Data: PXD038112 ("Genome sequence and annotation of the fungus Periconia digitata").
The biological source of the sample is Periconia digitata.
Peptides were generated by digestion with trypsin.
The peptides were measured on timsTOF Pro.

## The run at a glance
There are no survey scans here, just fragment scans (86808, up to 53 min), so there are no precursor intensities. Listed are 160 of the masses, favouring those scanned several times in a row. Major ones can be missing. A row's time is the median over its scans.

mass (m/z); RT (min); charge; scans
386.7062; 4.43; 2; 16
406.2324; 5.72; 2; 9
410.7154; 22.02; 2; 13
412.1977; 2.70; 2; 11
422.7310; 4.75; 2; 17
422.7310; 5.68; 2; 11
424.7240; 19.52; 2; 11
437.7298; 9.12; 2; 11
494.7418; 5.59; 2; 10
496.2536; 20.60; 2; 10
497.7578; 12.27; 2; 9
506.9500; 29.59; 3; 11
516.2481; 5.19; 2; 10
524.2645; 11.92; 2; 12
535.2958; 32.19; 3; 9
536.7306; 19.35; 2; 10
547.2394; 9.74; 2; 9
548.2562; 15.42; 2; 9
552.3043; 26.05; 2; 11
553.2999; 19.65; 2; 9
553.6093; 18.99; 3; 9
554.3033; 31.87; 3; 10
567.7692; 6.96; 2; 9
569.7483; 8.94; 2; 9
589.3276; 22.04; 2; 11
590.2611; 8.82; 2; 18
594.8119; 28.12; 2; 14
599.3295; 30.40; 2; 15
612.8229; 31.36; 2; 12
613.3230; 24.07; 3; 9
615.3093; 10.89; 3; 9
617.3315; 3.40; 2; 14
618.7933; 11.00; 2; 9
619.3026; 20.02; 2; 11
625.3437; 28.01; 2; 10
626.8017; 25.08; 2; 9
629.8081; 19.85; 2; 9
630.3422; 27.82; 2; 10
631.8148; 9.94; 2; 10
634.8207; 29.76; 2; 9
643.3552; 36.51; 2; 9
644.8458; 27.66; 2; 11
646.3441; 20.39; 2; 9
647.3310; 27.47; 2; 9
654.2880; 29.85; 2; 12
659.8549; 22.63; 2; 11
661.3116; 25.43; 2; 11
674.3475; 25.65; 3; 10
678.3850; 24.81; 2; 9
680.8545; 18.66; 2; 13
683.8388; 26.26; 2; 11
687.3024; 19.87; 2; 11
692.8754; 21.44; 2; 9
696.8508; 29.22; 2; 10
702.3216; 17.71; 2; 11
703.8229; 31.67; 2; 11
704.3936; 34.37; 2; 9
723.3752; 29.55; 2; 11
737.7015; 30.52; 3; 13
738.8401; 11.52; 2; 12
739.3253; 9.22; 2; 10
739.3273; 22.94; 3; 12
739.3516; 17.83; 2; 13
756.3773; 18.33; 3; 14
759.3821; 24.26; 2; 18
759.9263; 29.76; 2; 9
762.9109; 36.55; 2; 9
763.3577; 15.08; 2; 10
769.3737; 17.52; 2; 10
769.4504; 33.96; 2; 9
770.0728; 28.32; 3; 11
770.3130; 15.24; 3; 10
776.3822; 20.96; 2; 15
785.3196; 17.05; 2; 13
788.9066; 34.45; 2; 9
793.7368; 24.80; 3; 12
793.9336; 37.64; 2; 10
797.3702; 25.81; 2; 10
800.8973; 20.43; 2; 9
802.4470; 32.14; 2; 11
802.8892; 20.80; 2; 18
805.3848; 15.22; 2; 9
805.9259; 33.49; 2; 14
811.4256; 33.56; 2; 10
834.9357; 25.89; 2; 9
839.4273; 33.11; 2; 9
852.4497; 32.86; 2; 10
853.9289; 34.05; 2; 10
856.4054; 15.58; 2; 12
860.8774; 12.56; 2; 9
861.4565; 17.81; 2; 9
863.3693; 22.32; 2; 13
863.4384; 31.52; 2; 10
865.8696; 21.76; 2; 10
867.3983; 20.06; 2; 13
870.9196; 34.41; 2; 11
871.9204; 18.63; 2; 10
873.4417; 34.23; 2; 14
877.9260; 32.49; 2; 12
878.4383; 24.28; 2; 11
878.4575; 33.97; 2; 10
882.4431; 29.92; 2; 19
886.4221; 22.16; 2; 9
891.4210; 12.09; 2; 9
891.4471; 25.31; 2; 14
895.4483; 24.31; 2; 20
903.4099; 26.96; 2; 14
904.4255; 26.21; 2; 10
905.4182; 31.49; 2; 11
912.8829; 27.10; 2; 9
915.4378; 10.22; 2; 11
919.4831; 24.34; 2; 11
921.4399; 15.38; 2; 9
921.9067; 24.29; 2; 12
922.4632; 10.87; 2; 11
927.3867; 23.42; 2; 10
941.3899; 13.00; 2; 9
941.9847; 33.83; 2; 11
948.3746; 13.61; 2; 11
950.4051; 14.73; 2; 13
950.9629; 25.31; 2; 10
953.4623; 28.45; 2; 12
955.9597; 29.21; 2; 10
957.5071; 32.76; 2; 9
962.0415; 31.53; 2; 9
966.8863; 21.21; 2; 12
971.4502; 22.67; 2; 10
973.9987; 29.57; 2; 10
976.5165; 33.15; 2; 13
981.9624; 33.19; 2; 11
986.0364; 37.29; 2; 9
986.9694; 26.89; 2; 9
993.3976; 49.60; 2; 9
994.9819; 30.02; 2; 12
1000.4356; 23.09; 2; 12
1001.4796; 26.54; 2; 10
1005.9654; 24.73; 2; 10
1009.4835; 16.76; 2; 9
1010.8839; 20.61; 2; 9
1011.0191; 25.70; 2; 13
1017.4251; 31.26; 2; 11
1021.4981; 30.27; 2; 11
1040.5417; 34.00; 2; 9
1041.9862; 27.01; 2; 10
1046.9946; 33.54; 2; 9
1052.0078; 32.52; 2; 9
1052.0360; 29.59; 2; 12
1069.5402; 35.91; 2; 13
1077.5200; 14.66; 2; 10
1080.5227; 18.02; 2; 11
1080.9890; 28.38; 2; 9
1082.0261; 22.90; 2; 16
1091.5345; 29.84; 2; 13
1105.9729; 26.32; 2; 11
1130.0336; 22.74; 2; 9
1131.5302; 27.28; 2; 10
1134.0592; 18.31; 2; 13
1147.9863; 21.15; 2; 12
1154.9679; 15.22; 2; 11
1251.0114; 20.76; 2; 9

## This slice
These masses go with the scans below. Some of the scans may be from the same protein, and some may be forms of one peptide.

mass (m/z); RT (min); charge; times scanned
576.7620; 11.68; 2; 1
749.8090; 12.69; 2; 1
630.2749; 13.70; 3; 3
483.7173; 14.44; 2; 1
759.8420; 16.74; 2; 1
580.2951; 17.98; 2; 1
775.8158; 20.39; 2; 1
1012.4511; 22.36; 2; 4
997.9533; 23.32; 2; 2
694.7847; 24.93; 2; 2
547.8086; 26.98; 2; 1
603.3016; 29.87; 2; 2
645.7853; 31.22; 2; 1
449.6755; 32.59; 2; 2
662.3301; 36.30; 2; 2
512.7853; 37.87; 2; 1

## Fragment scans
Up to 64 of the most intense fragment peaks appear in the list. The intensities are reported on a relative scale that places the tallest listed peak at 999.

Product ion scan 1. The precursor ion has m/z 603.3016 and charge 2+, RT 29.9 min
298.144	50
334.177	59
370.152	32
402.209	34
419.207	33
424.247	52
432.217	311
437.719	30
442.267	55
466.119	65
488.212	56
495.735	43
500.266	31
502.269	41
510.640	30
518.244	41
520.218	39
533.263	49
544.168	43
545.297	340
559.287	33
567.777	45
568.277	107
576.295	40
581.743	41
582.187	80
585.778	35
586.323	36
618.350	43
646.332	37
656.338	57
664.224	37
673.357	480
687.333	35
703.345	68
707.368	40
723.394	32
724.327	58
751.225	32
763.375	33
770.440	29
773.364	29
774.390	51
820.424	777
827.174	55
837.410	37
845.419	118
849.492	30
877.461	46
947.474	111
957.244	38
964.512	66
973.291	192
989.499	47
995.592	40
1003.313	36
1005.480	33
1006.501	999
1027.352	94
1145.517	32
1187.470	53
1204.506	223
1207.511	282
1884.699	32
Peptide call: AQWFQLAGER 99%
Protein: COX assembly mitochondrial protein (PDIGIT_LOCUS13017, A0A9W4UT39)
Peaks accounted for: y7-NH3^2+ at 402.21, y4 at 432.22, y5 at 545.30, y9^2+ at 567.78, y6-NH3 at 656.34, y6 at 673.36, b6 at 774.39, y7 at 820.42, b7 at 845.42, y8 at 1006.50

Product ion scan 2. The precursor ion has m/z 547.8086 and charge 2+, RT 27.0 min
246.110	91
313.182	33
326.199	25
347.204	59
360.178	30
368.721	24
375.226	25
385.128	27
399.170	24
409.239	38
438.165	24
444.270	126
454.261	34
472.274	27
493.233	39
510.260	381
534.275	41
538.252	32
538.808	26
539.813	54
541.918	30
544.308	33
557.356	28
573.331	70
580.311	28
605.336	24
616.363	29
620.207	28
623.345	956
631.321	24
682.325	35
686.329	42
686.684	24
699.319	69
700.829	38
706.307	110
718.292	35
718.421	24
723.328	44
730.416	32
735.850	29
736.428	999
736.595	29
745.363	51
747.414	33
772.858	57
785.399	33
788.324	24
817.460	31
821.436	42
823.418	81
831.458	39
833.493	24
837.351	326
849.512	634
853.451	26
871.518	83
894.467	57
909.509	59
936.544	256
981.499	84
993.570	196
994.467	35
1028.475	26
Peptide call: TGSLLLYTAR 99%
Protein: DUF1760-domain-containing protein (PDIGIT_LOCUS5792, A0A9W4UDJ9)
Peaks accounted for: b3 at 246.11, y3 at 347.20, y6^2+ at 368.72, b5-H2O at 454.26, b5 at 472.27, y4-NH3 at 493.23, y4 at 510.26, p-H2O^2+ at 538.81, y5-H2O at 605.34, y5 at 623.35, y6-H2O at 718.42, b7-H2O at 730.42, y6 at 736.43, b8-H2O at 831.46, y7 at 849.51, y8 at 936.54, y9 at 993.57

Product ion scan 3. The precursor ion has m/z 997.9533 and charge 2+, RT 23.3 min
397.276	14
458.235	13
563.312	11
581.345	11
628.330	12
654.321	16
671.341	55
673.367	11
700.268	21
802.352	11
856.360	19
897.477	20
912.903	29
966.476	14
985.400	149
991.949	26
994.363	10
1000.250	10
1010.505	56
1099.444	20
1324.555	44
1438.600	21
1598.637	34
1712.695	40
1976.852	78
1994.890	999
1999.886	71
Peptide call: AVLLC(cam)NPQNPTSSC(cam)YDR 99%
Protein: Aminotransferase class I/classII large domain-containing protein (PDIGIT_LOCUS10371, A0A9W4UJD3)
Peaks accounted for: b4 at 397.28, b6-NH3 at 654.32, y5 at 700.27, y14^2+ at 856.36, y15^2+ at 912.90, y8 at 985.40, b9 at 1010.51, y9 at 1099.44, y11 at 1324.56, y12 at 1438.60, y13 at 1598.64, p at 1994.89

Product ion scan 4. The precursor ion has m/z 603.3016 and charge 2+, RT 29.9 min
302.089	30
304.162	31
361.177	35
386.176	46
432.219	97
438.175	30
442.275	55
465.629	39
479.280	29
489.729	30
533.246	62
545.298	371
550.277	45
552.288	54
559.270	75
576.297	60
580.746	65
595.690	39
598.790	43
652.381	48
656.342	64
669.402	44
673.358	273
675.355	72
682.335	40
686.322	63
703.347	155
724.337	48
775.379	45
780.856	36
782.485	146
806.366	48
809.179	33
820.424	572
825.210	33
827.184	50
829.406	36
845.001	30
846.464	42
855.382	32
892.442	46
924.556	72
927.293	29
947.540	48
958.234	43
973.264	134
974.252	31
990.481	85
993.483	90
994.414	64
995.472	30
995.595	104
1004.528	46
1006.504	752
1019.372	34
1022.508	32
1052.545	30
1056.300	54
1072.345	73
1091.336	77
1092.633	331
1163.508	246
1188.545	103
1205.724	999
The same precursor as scan 1 and at about the same time. The peaks in common include scan 1's y4, y5, y6, y7 and y8.
Peptide call: AQWFQLAGER 99%
Protein: COX assembly mitochondrial protein (PDIGIT_LOCUS13017, A0A9W4UT39)
Peaks accounted for: y2 at 304.16, y3 at 361.18, b3 at 386.18, y4 at 432.22, b4 at 533.25, y5 at 545.30, y9-NH3^2+ at 559.27, y6-NH3 at 656.34, y6 at 673.36, y7 at 820.42, y8 at 1006.50
Likely also present: IPAAALQVPIGR (2+), giving y4 at 442.28, y6 at 669.40, y7 at 782.49, y9 at 924.56, y10 at 995.60

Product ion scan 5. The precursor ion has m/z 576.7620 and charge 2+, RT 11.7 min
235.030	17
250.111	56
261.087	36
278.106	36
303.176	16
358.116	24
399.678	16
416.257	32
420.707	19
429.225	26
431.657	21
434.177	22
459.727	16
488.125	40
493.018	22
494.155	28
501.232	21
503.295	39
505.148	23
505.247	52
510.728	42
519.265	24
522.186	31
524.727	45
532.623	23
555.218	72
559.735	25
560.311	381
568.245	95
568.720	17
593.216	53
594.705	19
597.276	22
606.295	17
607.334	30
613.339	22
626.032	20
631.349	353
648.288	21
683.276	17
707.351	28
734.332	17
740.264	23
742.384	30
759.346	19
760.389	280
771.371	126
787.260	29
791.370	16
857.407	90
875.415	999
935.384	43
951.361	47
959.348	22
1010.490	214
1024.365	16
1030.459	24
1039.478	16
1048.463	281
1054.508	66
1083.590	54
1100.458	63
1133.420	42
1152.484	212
Peptide call: NYDEAGSLQR 99%
Protein: COP9 signalosome complex subunit 2 (PDIGIT_LOCUS9063, A0A9W4XPG6)
Peaks accounted for: b2-NH3 at 261.09, y2 at 303.18, y3 at 416.26, y4 at 503.30, b4-NH3 at 505.15, b4 at 522.19, y5 at 560.31, p-NH3^2+ at 568.25, b5 at 593.22, y6-H2O at 613.34, y6 at 631.35, y7-H2O at 742.38, y7 at 760.39, y8-H2O at 857.41, y8 at 875.42

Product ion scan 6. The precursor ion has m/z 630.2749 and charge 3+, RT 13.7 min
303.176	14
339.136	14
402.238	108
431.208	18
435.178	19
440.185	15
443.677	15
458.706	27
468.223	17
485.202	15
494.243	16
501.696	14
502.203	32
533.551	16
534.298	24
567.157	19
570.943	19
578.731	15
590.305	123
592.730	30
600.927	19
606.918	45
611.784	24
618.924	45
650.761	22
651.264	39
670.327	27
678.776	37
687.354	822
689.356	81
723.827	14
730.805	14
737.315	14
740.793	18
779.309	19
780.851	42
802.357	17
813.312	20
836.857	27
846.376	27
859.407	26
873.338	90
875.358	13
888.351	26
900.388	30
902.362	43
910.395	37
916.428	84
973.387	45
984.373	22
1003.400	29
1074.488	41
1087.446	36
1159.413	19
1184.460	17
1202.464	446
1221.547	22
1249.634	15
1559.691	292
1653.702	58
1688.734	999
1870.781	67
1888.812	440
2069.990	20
Peptide call: AEEGGSHFSAGGDPGMVQR 99%
Protein: COP9 signalosome complex subunit 2 (PDIGIT_LOCUS9063, A0A9W4XPG6)
Peaks accounted for: y2 at 303.18, y3 at 402.24, y10^2+ at 494.24, y5 at 590.31, b13-H2O^2+ at 592.73, y6-NH3 at 670.33, b15^2+ at 678.78, y6 at 687.35, y8 at 859.41, y18-H2O^2+ at 900.39, b9 at 902.36, y9 at 916.43, b10 at 973.39, y11 at 1074.49, b12 at 1087.45, b13-H2O at 1184.46, b13 at 1202.46, y12 at 1221.55, y16 at 1559.69, y17 at 1688.73, p at 1888.81

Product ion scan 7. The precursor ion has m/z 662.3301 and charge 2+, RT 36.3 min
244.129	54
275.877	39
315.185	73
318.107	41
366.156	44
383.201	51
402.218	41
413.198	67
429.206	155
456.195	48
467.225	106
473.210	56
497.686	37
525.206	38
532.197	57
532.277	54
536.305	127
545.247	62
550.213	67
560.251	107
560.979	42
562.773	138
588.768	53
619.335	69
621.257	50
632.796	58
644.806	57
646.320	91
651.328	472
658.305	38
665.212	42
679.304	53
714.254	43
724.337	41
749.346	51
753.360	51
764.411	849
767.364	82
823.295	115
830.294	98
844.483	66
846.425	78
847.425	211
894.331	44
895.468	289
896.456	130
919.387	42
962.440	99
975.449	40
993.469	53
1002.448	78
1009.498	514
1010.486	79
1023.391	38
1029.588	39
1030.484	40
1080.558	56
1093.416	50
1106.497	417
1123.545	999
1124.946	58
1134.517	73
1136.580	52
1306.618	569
Peptide call: SINNMLDFIEK 99%
Protein: COP9 signalosome complex subunit 2 (PDIGIT_LOCUS9063, A0A9W4XPG6)
Peaks accounted for: b4 at 429.21, y4 at 536.31, b5 at 560.25, y5 at 651.33, y6 at 764.41, y7 at 895.47, y8 at 1009.50, b9-H2O at 1030.48, y9-NH3 at 1106.50, y9 at 1123.55

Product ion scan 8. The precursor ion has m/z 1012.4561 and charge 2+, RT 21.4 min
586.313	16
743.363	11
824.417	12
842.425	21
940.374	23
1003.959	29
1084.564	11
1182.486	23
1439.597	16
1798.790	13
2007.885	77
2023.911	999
Peptide call: INQQTGTVEIESSTDMDR 60%
Protein: COP9 signalosome complex subunit 2 (PDIGIT_LOCUS9063, A0A9W4XPG6), if the peptide is right
Peaks accounted for: b7 at 743.36, b8-H2O at 824.42, b8 at 842.43, y8 at 940.37, p-NH3^2+ at 1003.96, b10 at 1084.56, y10 at 1182.49, y13 at 1439.60, p at 2023.91

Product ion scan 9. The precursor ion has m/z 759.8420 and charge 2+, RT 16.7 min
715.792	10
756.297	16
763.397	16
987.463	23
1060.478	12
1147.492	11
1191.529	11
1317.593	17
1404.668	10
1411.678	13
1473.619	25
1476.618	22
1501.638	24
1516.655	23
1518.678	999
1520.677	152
Peptide call: DTLEHC(cam)PYENLK 60%
Protein: DUF1760-domain-containing protein (PDIGIT_LOCUS5792, A0A9W4UDJ9), if the peptide is right
Peaks accounted for: b6 at 756.30, y6 at 763.40, y8 at 1060.48

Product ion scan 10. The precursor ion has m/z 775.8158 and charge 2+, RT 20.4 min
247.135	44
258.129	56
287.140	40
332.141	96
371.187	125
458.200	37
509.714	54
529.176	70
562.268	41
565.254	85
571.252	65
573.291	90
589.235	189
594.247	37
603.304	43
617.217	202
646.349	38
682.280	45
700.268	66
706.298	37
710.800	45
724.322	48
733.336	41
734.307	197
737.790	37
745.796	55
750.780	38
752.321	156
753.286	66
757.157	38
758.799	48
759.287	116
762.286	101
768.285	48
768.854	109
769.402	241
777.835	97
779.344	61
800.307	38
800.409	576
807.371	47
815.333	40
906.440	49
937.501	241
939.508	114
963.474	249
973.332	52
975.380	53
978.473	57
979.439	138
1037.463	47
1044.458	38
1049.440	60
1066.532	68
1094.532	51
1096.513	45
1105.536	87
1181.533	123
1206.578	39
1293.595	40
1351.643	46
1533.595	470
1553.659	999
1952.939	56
Peptide call: none found

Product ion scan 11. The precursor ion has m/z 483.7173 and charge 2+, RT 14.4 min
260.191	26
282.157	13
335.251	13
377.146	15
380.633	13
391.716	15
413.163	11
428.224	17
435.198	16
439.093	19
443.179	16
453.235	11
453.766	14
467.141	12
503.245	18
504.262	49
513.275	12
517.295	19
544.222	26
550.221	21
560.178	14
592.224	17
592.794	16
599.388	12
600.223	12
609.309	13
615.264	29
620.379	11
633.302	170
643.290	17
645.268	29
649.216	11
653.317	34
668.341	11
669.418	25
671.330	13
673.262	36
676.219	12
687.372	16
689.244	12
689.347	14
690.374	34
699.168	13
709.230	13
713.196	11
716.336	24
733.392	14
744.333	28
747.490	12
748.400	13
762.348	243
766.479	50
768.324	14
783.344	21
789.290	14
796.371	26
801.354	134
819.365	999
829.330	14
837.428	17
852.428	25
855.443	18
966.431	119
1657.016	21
Peptide call: FGEEEDLK 99%
Protein: DUF1760-domain-containing protein (PDIGIT_LOCUS5792, A0A9W4UDJ9)
Peaks accounted for: y2 at 260.19, y4 at 504.26, b5 at 592.22, y5 at 633.30, b6-H2O at 689.24, y6-H2O at 744.33, y6 at 762.35, y7-H2O at 801.35, y7 at 819.37, p at 966.43

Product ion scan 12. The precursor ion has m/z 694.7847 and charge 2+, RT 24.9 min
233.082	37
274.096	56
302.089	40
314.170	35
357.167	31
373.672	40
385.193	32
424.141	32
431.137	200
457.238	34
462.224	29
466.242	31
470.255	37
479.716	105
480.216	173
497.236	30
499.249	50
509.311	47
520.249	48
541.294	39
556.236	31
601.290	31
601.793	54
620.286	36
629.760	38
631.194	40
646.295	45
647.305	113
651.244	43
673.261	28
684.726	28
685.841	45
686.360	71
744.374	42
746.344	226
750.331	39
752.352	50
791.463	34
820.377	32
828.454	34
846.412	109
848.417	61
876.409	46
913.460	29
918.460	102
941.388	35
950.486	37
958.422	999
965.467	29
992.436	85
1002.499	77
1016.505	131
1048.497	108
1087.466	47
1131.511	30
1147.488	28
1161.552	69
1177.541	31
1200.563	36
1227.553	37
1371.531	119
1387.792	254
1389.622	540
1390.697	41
Peptide call: DDAEPDPEDVMR 90%
Protein: Zn(2)-C6 fungal-type domain-containing protein (PDIGIT_LOCUS5633, A0A9W4UCS4)
Peaks accounted for: a3 at 274.10, y6^2+ at 373.67, b4 at 431.14, y8^2+ at 479.72, y4 at 520.25, y6 at 746.34, y8-NH3 at 941.39, y8 at 958.42, y9 at 1087.47

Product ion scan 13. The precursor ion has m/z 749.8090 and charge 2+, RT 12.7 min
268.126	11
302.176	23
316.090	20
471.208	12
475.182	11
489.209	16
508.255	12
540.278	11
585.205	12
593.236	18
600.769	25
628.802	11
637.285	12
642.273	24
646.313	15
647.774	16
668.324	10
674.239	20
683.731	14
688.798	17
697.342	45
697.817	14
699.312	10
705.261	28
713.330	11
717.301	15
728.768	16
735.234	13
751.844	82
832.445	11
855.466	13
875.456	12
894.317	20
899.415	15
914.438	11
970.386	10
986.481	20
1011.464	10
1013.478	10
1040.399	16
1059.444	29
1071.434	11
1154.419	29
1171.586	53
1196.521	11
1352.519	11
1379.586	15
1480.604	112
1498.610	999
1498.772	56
Peptide call: TNSHC(cam)EYFDPTK 85%
Protein: Zn(2)-C6 fungal-type domain-containing protein (PDIGIT_LOCUS5633, A0A9W4UCS4)
Peaks accounted for: y10^2+ at 642.27, y7 at 899.42, y8 at 1059.44, b9 at 1154.42, b11 at 1352.52

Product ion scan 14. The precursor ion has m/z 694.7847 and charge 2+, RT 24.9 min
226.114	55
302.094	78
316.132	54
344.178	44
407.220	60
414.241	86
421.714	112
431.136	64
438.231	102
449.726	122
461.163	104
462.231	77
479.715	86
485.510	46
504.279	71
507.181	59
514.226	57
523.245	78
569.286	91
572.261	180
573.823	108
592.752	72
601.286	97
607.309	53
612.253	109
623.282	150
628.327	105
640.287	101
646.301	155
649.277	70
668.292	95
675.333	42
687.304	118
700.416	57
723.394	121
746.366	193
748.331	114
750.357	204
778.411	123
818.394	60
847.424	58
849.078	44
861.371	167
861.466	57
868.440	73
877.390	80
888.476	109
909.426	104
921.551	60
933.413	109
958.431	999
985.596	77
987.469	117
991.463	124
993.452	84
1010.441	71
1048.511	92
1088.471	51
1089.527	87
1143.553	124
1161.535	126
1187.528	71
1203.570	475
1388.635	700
Same precursor as scan 12 and at about the same time. The peaks in common include that scan's b4, y8 and y8^2+.
Peptide call: DDAEPDPEDVMR 90%
Protein: Zn(2)-C6 fungal-type domain-containing protein (PDIGIT_LOCUS5633, A0A9W4UCS4)
Peaks accounted for: b3 at 302.09, b4 at 431.14, y8^2+ at 479.72, y7 at 861.37, y8 at 958.43

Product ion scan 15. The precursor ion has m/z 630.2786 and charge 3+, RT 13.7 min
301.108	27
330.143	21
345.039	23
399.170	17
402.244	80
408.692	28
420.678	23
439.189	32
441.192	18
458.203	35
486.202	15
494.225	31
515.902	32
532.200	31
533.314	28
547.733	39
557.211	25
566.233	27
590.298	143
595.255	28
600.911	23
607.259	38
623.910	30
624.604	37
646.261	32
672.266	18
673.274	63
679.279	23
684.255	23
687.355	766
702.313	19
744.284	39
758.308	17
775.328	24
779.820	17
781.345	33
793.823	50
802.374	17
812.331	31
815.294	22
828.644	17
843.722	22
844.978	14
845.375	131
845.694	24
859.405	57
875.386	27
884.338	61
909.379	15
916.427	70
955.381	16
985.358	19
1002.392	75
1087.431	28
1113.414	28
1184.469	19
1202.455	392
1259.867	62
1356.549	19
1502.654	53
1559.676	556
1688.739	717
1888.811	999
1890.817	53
The same precursor as scan 6 and at about the same time. Recurring here: scan 6's b13, y3, y5, y6, y8, y9, y16 and y17.
Peptide call: AEEGGSHFSAGGDPGMVQR 99%
Protein: COP9 signalosome complex subunit 2 (PDIGIT_LOCUS9063, A0A9W4XPG6)
Peaks accounted for: int(AGGD) at 301.11, b8-H2O^2+ at 399.17, y3 at 402.24, y10^2+ at 494.23, y5 at 590.30, p-NH3^3+ at 624.60, y6 at 687.36, b16^2+ at 744.28, b17^2+ at 793.82, y7 at 802.37, y8 at 859.41, b9-H2O at 884.34, y18^2+ at 909.38, y9 at 916.43, b10-H2O at 955.38, b12 at 1087.43, b13-H2O at 1184.47, b13 at 1202.46, b15 at 1356.55, y15 at 1502.65, y16 at 1559.68, y17 at 1688.74, p at 1888.81

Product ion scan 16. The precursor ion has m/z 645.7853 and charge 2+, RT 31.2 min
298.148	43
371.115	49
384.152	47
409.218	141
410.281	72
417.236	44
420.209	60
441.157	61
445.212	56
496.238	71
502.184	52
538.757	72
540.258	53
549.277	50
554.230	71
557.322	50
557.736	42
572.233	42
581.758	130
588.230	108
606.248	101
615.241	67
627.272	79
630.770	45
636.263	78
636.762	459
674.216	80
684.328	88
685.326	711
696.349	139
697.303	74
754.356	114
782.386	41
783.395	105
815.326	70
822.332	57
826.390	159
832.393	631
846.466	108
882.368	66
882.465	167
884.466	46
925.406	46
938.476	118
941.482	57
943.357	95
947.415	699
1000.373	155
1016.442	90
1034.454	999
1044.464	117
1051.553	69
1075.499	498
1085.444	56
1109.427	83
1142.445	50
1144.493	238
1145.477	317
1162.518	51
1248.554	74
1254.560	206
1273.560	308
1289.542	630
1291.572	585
Peptide call: GAQSDFFESFR 99%
Protein: COP9 signalosome complex subunit 2 (PDIGIT_LOCUS9063, A0A9W4XPG6)
Peaks accounted for: y3 at 409.22, y9^2+ at 581.76, b6-H2O at 588.23, b6 at 606.25, y5 at 685.33, y6 at 832.39, b8 at 882.37, y7 at 947.42, y8-H2O at 1016.44, y8 at 1034.45, y9-H2O at 1144.49, y9-NH3 at 1145.48, y9 at 1162.52
Likely also present: KPGAENSVVLLEAYSLDK (3+), giving b7 at 684.33, y6 at 696.35, b8 at 783.40, b9 at 882.47, y8 at 938.48

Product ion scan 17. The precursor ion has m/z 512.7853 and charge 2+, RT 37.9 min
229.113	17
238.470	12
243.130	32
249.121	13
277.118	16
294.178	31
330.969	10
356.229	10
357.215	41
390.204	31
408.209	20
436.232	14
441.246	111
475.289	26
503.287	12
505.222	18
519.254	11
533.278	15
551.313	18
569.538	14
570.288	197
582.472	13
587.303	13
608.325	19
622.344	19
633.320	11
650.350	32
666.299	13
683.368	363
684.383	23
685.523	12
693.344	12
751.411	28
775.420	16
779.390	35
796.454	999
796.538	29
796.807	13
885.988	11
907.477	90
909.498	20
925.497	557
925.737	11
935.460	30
Peptide call: VELLEFFK 99%
Protein: Aminotransferase class I/classII large domain-containing protein (PDIGIT_LOCUS10371, A0A9W4UJD3)
Peaks accounted for: int(EL) at 243.13, int(EF-CO) at 249.12, int(EF) at 277.12, y2 at 294.18, y3 at 441.25, y4 at 570.29, y5 at 683.37, y6 at 796.45, y7-H2O at 907.48, y7 at 925.50

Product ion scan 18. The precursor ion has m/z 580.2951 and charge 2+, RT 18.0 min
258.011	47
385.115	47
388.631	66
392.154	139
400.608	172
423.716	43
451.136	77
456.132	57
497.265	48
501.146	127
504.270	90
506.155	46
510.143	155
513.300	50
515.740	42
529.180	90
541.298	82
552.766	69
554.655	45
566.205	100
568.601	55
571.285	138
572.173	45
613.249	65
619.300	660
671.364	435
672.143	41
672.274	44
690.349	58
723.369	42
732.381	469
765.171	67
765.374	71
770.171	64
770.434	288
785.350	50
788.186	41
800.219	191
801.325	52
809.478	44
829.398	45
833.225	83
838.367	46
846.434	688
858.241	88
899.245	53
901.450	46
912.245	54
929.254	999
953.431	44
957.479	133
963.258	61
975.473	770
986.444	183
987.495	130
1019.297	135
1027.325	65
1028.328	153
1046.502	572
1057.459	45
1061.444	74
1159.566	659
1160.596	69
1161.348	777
Peptide call: IAENIDEVTR 99%
Protein: COP9 signalosome complex subunit 2 (PDIGIT_LOCUS9063, A0A9W4XPG6)
Peaks accounted for: y7^2+ at 423.72, y4 at 504.27, a5 at 513.30, b5 at 541.30, p-H2O^2+ at 571.29, y5 at 619.30, y6 at 732.38, b7 at 785.35, y7-NH3 at 829.40, y7 at 846.43, y8-H2O at 957.48, y8 at 975.47, y9 at 1046.50

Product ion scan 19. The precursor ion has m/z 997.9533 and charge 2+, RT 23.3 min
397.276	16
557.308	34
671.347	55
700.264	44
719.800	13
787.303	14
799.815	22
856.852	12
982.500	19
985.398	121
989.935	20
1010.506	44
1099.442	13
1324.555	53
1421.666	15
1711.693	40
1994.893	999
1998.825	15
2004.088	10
Same precursor as scan 3 and at about the same time. Shared peaks include that scan's b4, b9, y5, y8, y9 and y11.
Peptide call: AVLLC(cam)NPQNPTSSC(cam)YDR 99%
Protein: Aminotransferase class I/classII large domain-containing protein (PDIGIT_LOCUS10371, A0A9W4UJD3)
Peaks accounted for: b4 at 397.28, b5 at 557.31, b6 at 671.35, y5 at 700.26, y12^2+ at 719.80, y6 at 787.30, y13^2+ at 799.82, y8 at 985.40, b9 at 1010.51, y9 at 1099.44, y11 at 1324.56, y14 at 1711.69, p at 1994.89

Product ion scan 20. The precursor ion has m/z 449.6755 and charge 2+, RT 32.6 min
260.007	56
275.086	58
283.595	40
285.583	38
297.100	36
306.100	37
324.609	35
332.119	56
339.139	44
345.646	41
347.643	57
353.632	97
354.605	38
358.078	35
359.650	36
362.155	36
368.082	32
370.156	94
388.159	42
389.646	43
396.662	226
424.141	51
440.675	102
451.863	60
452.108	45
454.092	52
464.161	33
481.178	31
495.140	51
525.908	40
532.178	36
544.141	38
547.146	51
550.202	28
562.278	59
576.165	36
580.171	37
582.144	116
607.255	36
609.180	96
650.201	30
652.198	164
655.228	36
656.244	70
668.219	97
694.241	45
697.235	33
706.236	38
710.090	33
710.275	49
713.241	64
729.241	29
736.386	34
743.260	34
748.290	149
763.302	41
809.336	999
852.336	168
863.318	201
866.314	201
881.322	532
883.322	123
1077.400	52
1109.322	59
Peptide call: none found

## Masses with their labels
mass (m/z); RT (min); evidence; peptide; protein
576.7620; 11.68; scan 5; NYDEAGSLQR; COP9 signalosome complex subunit 2 (A0A9W4XPG6)
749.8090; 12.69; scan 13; TNSHC(cam)EYFDPTK; Zn(2)-C6 fungal-type domain-containing protein (A0A9W4UCS4)
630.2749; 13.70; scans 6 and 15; AEEGGSHFSAGGDPGMVQR; COP9 signalosome complex subunit 2 (A0A9W4XPG6)
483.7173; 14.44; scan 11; FGEEEDLK; DUF1760-domain-containing protein (A0A9W4UDJ9)
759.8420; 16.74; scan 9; DTLEHC(cam)PYENLK (uncertain); DUF1760-domain-containing protein (A0A9W4UDJ9), if the peptide is right
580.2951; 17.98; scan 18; IAENIDEVTR; COP9 signalosome complex subunit 2 (A0A9W4XPG6)
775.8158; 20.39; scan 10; no label; -
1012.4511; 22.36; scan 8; INQQTGTVEIESSTDMDR (uncertain); COP9 signalosome complex subunit 2 (A0A9W4XPG6), if the peptide is right
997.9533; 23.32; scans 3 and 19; AVLLC(cam)NPQNPTSSC(cam)YDR; Aminotransferase class I/classII large domain-containing protein (A0A9W4UJD3)
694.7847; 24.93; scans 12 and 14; DDAEPDPEDVMR; Zn(2)-C6 fungal-type domain-containing protein (A0A9W4UCS4)
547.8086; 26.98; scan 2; TGSLLLYTAR; DUF1760-domain-containing protein (A0A9W4UDJ9)
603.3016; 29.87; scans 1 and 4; AQWFQLAGER; COX assembly mitochondrial protein (A0A9W4UT39)
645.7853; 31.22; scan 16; GAQSDFFESFR; COP9 signalosome complex subunit 2 (A0A9W4XPG6)
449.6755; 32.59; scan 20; no label; -
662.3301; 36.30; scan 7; SINNMLDFIEK; COP9 signalosome complex subunit 2 (A0A9W4XPG6)
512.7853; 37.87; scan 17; VELLEFFK; Aminotransferase class I/classII large domain-containing protein (A0A9W4UJD3)

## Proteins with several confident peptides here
- Scans 2 and 11: 2 peptides of DUF1760-domain-containing protein (PDIGIT_LOCUS5792, A0A9W4UDJ9). These scans cover residues 299-306 and 362-371 of its 675 residues. Scan 9 may belong here too.
- Scans 3, 17 and 19: 2 peptides of Aminotransferase class I/classII large domain-containing protein (PDIGIT_LOCUS10371, A0A9W4UJD3). These scans cover residues 68-75 and 201-217 of its 447 residues.
- Scans 5, 6, 7, 15, 16 and 18: 5 peptides of COP9 signalosome complex subunit 2 (PDIGIT_LOCUS9063, A0A9W4XPG6). These scans cover residues 111-121, 257-277, 346-355 and 449-467 of its 497 residues. Scan 8 may belong here too.
- Scans 12, 13 and 14: 2 peptides of Zn(2)-C6 fungal-type domain-containing protein (PDIGIT_LOCUS5633, A0A9W4UCS4). These scans cover residues 49-60 and 89-100 of its 813 residues.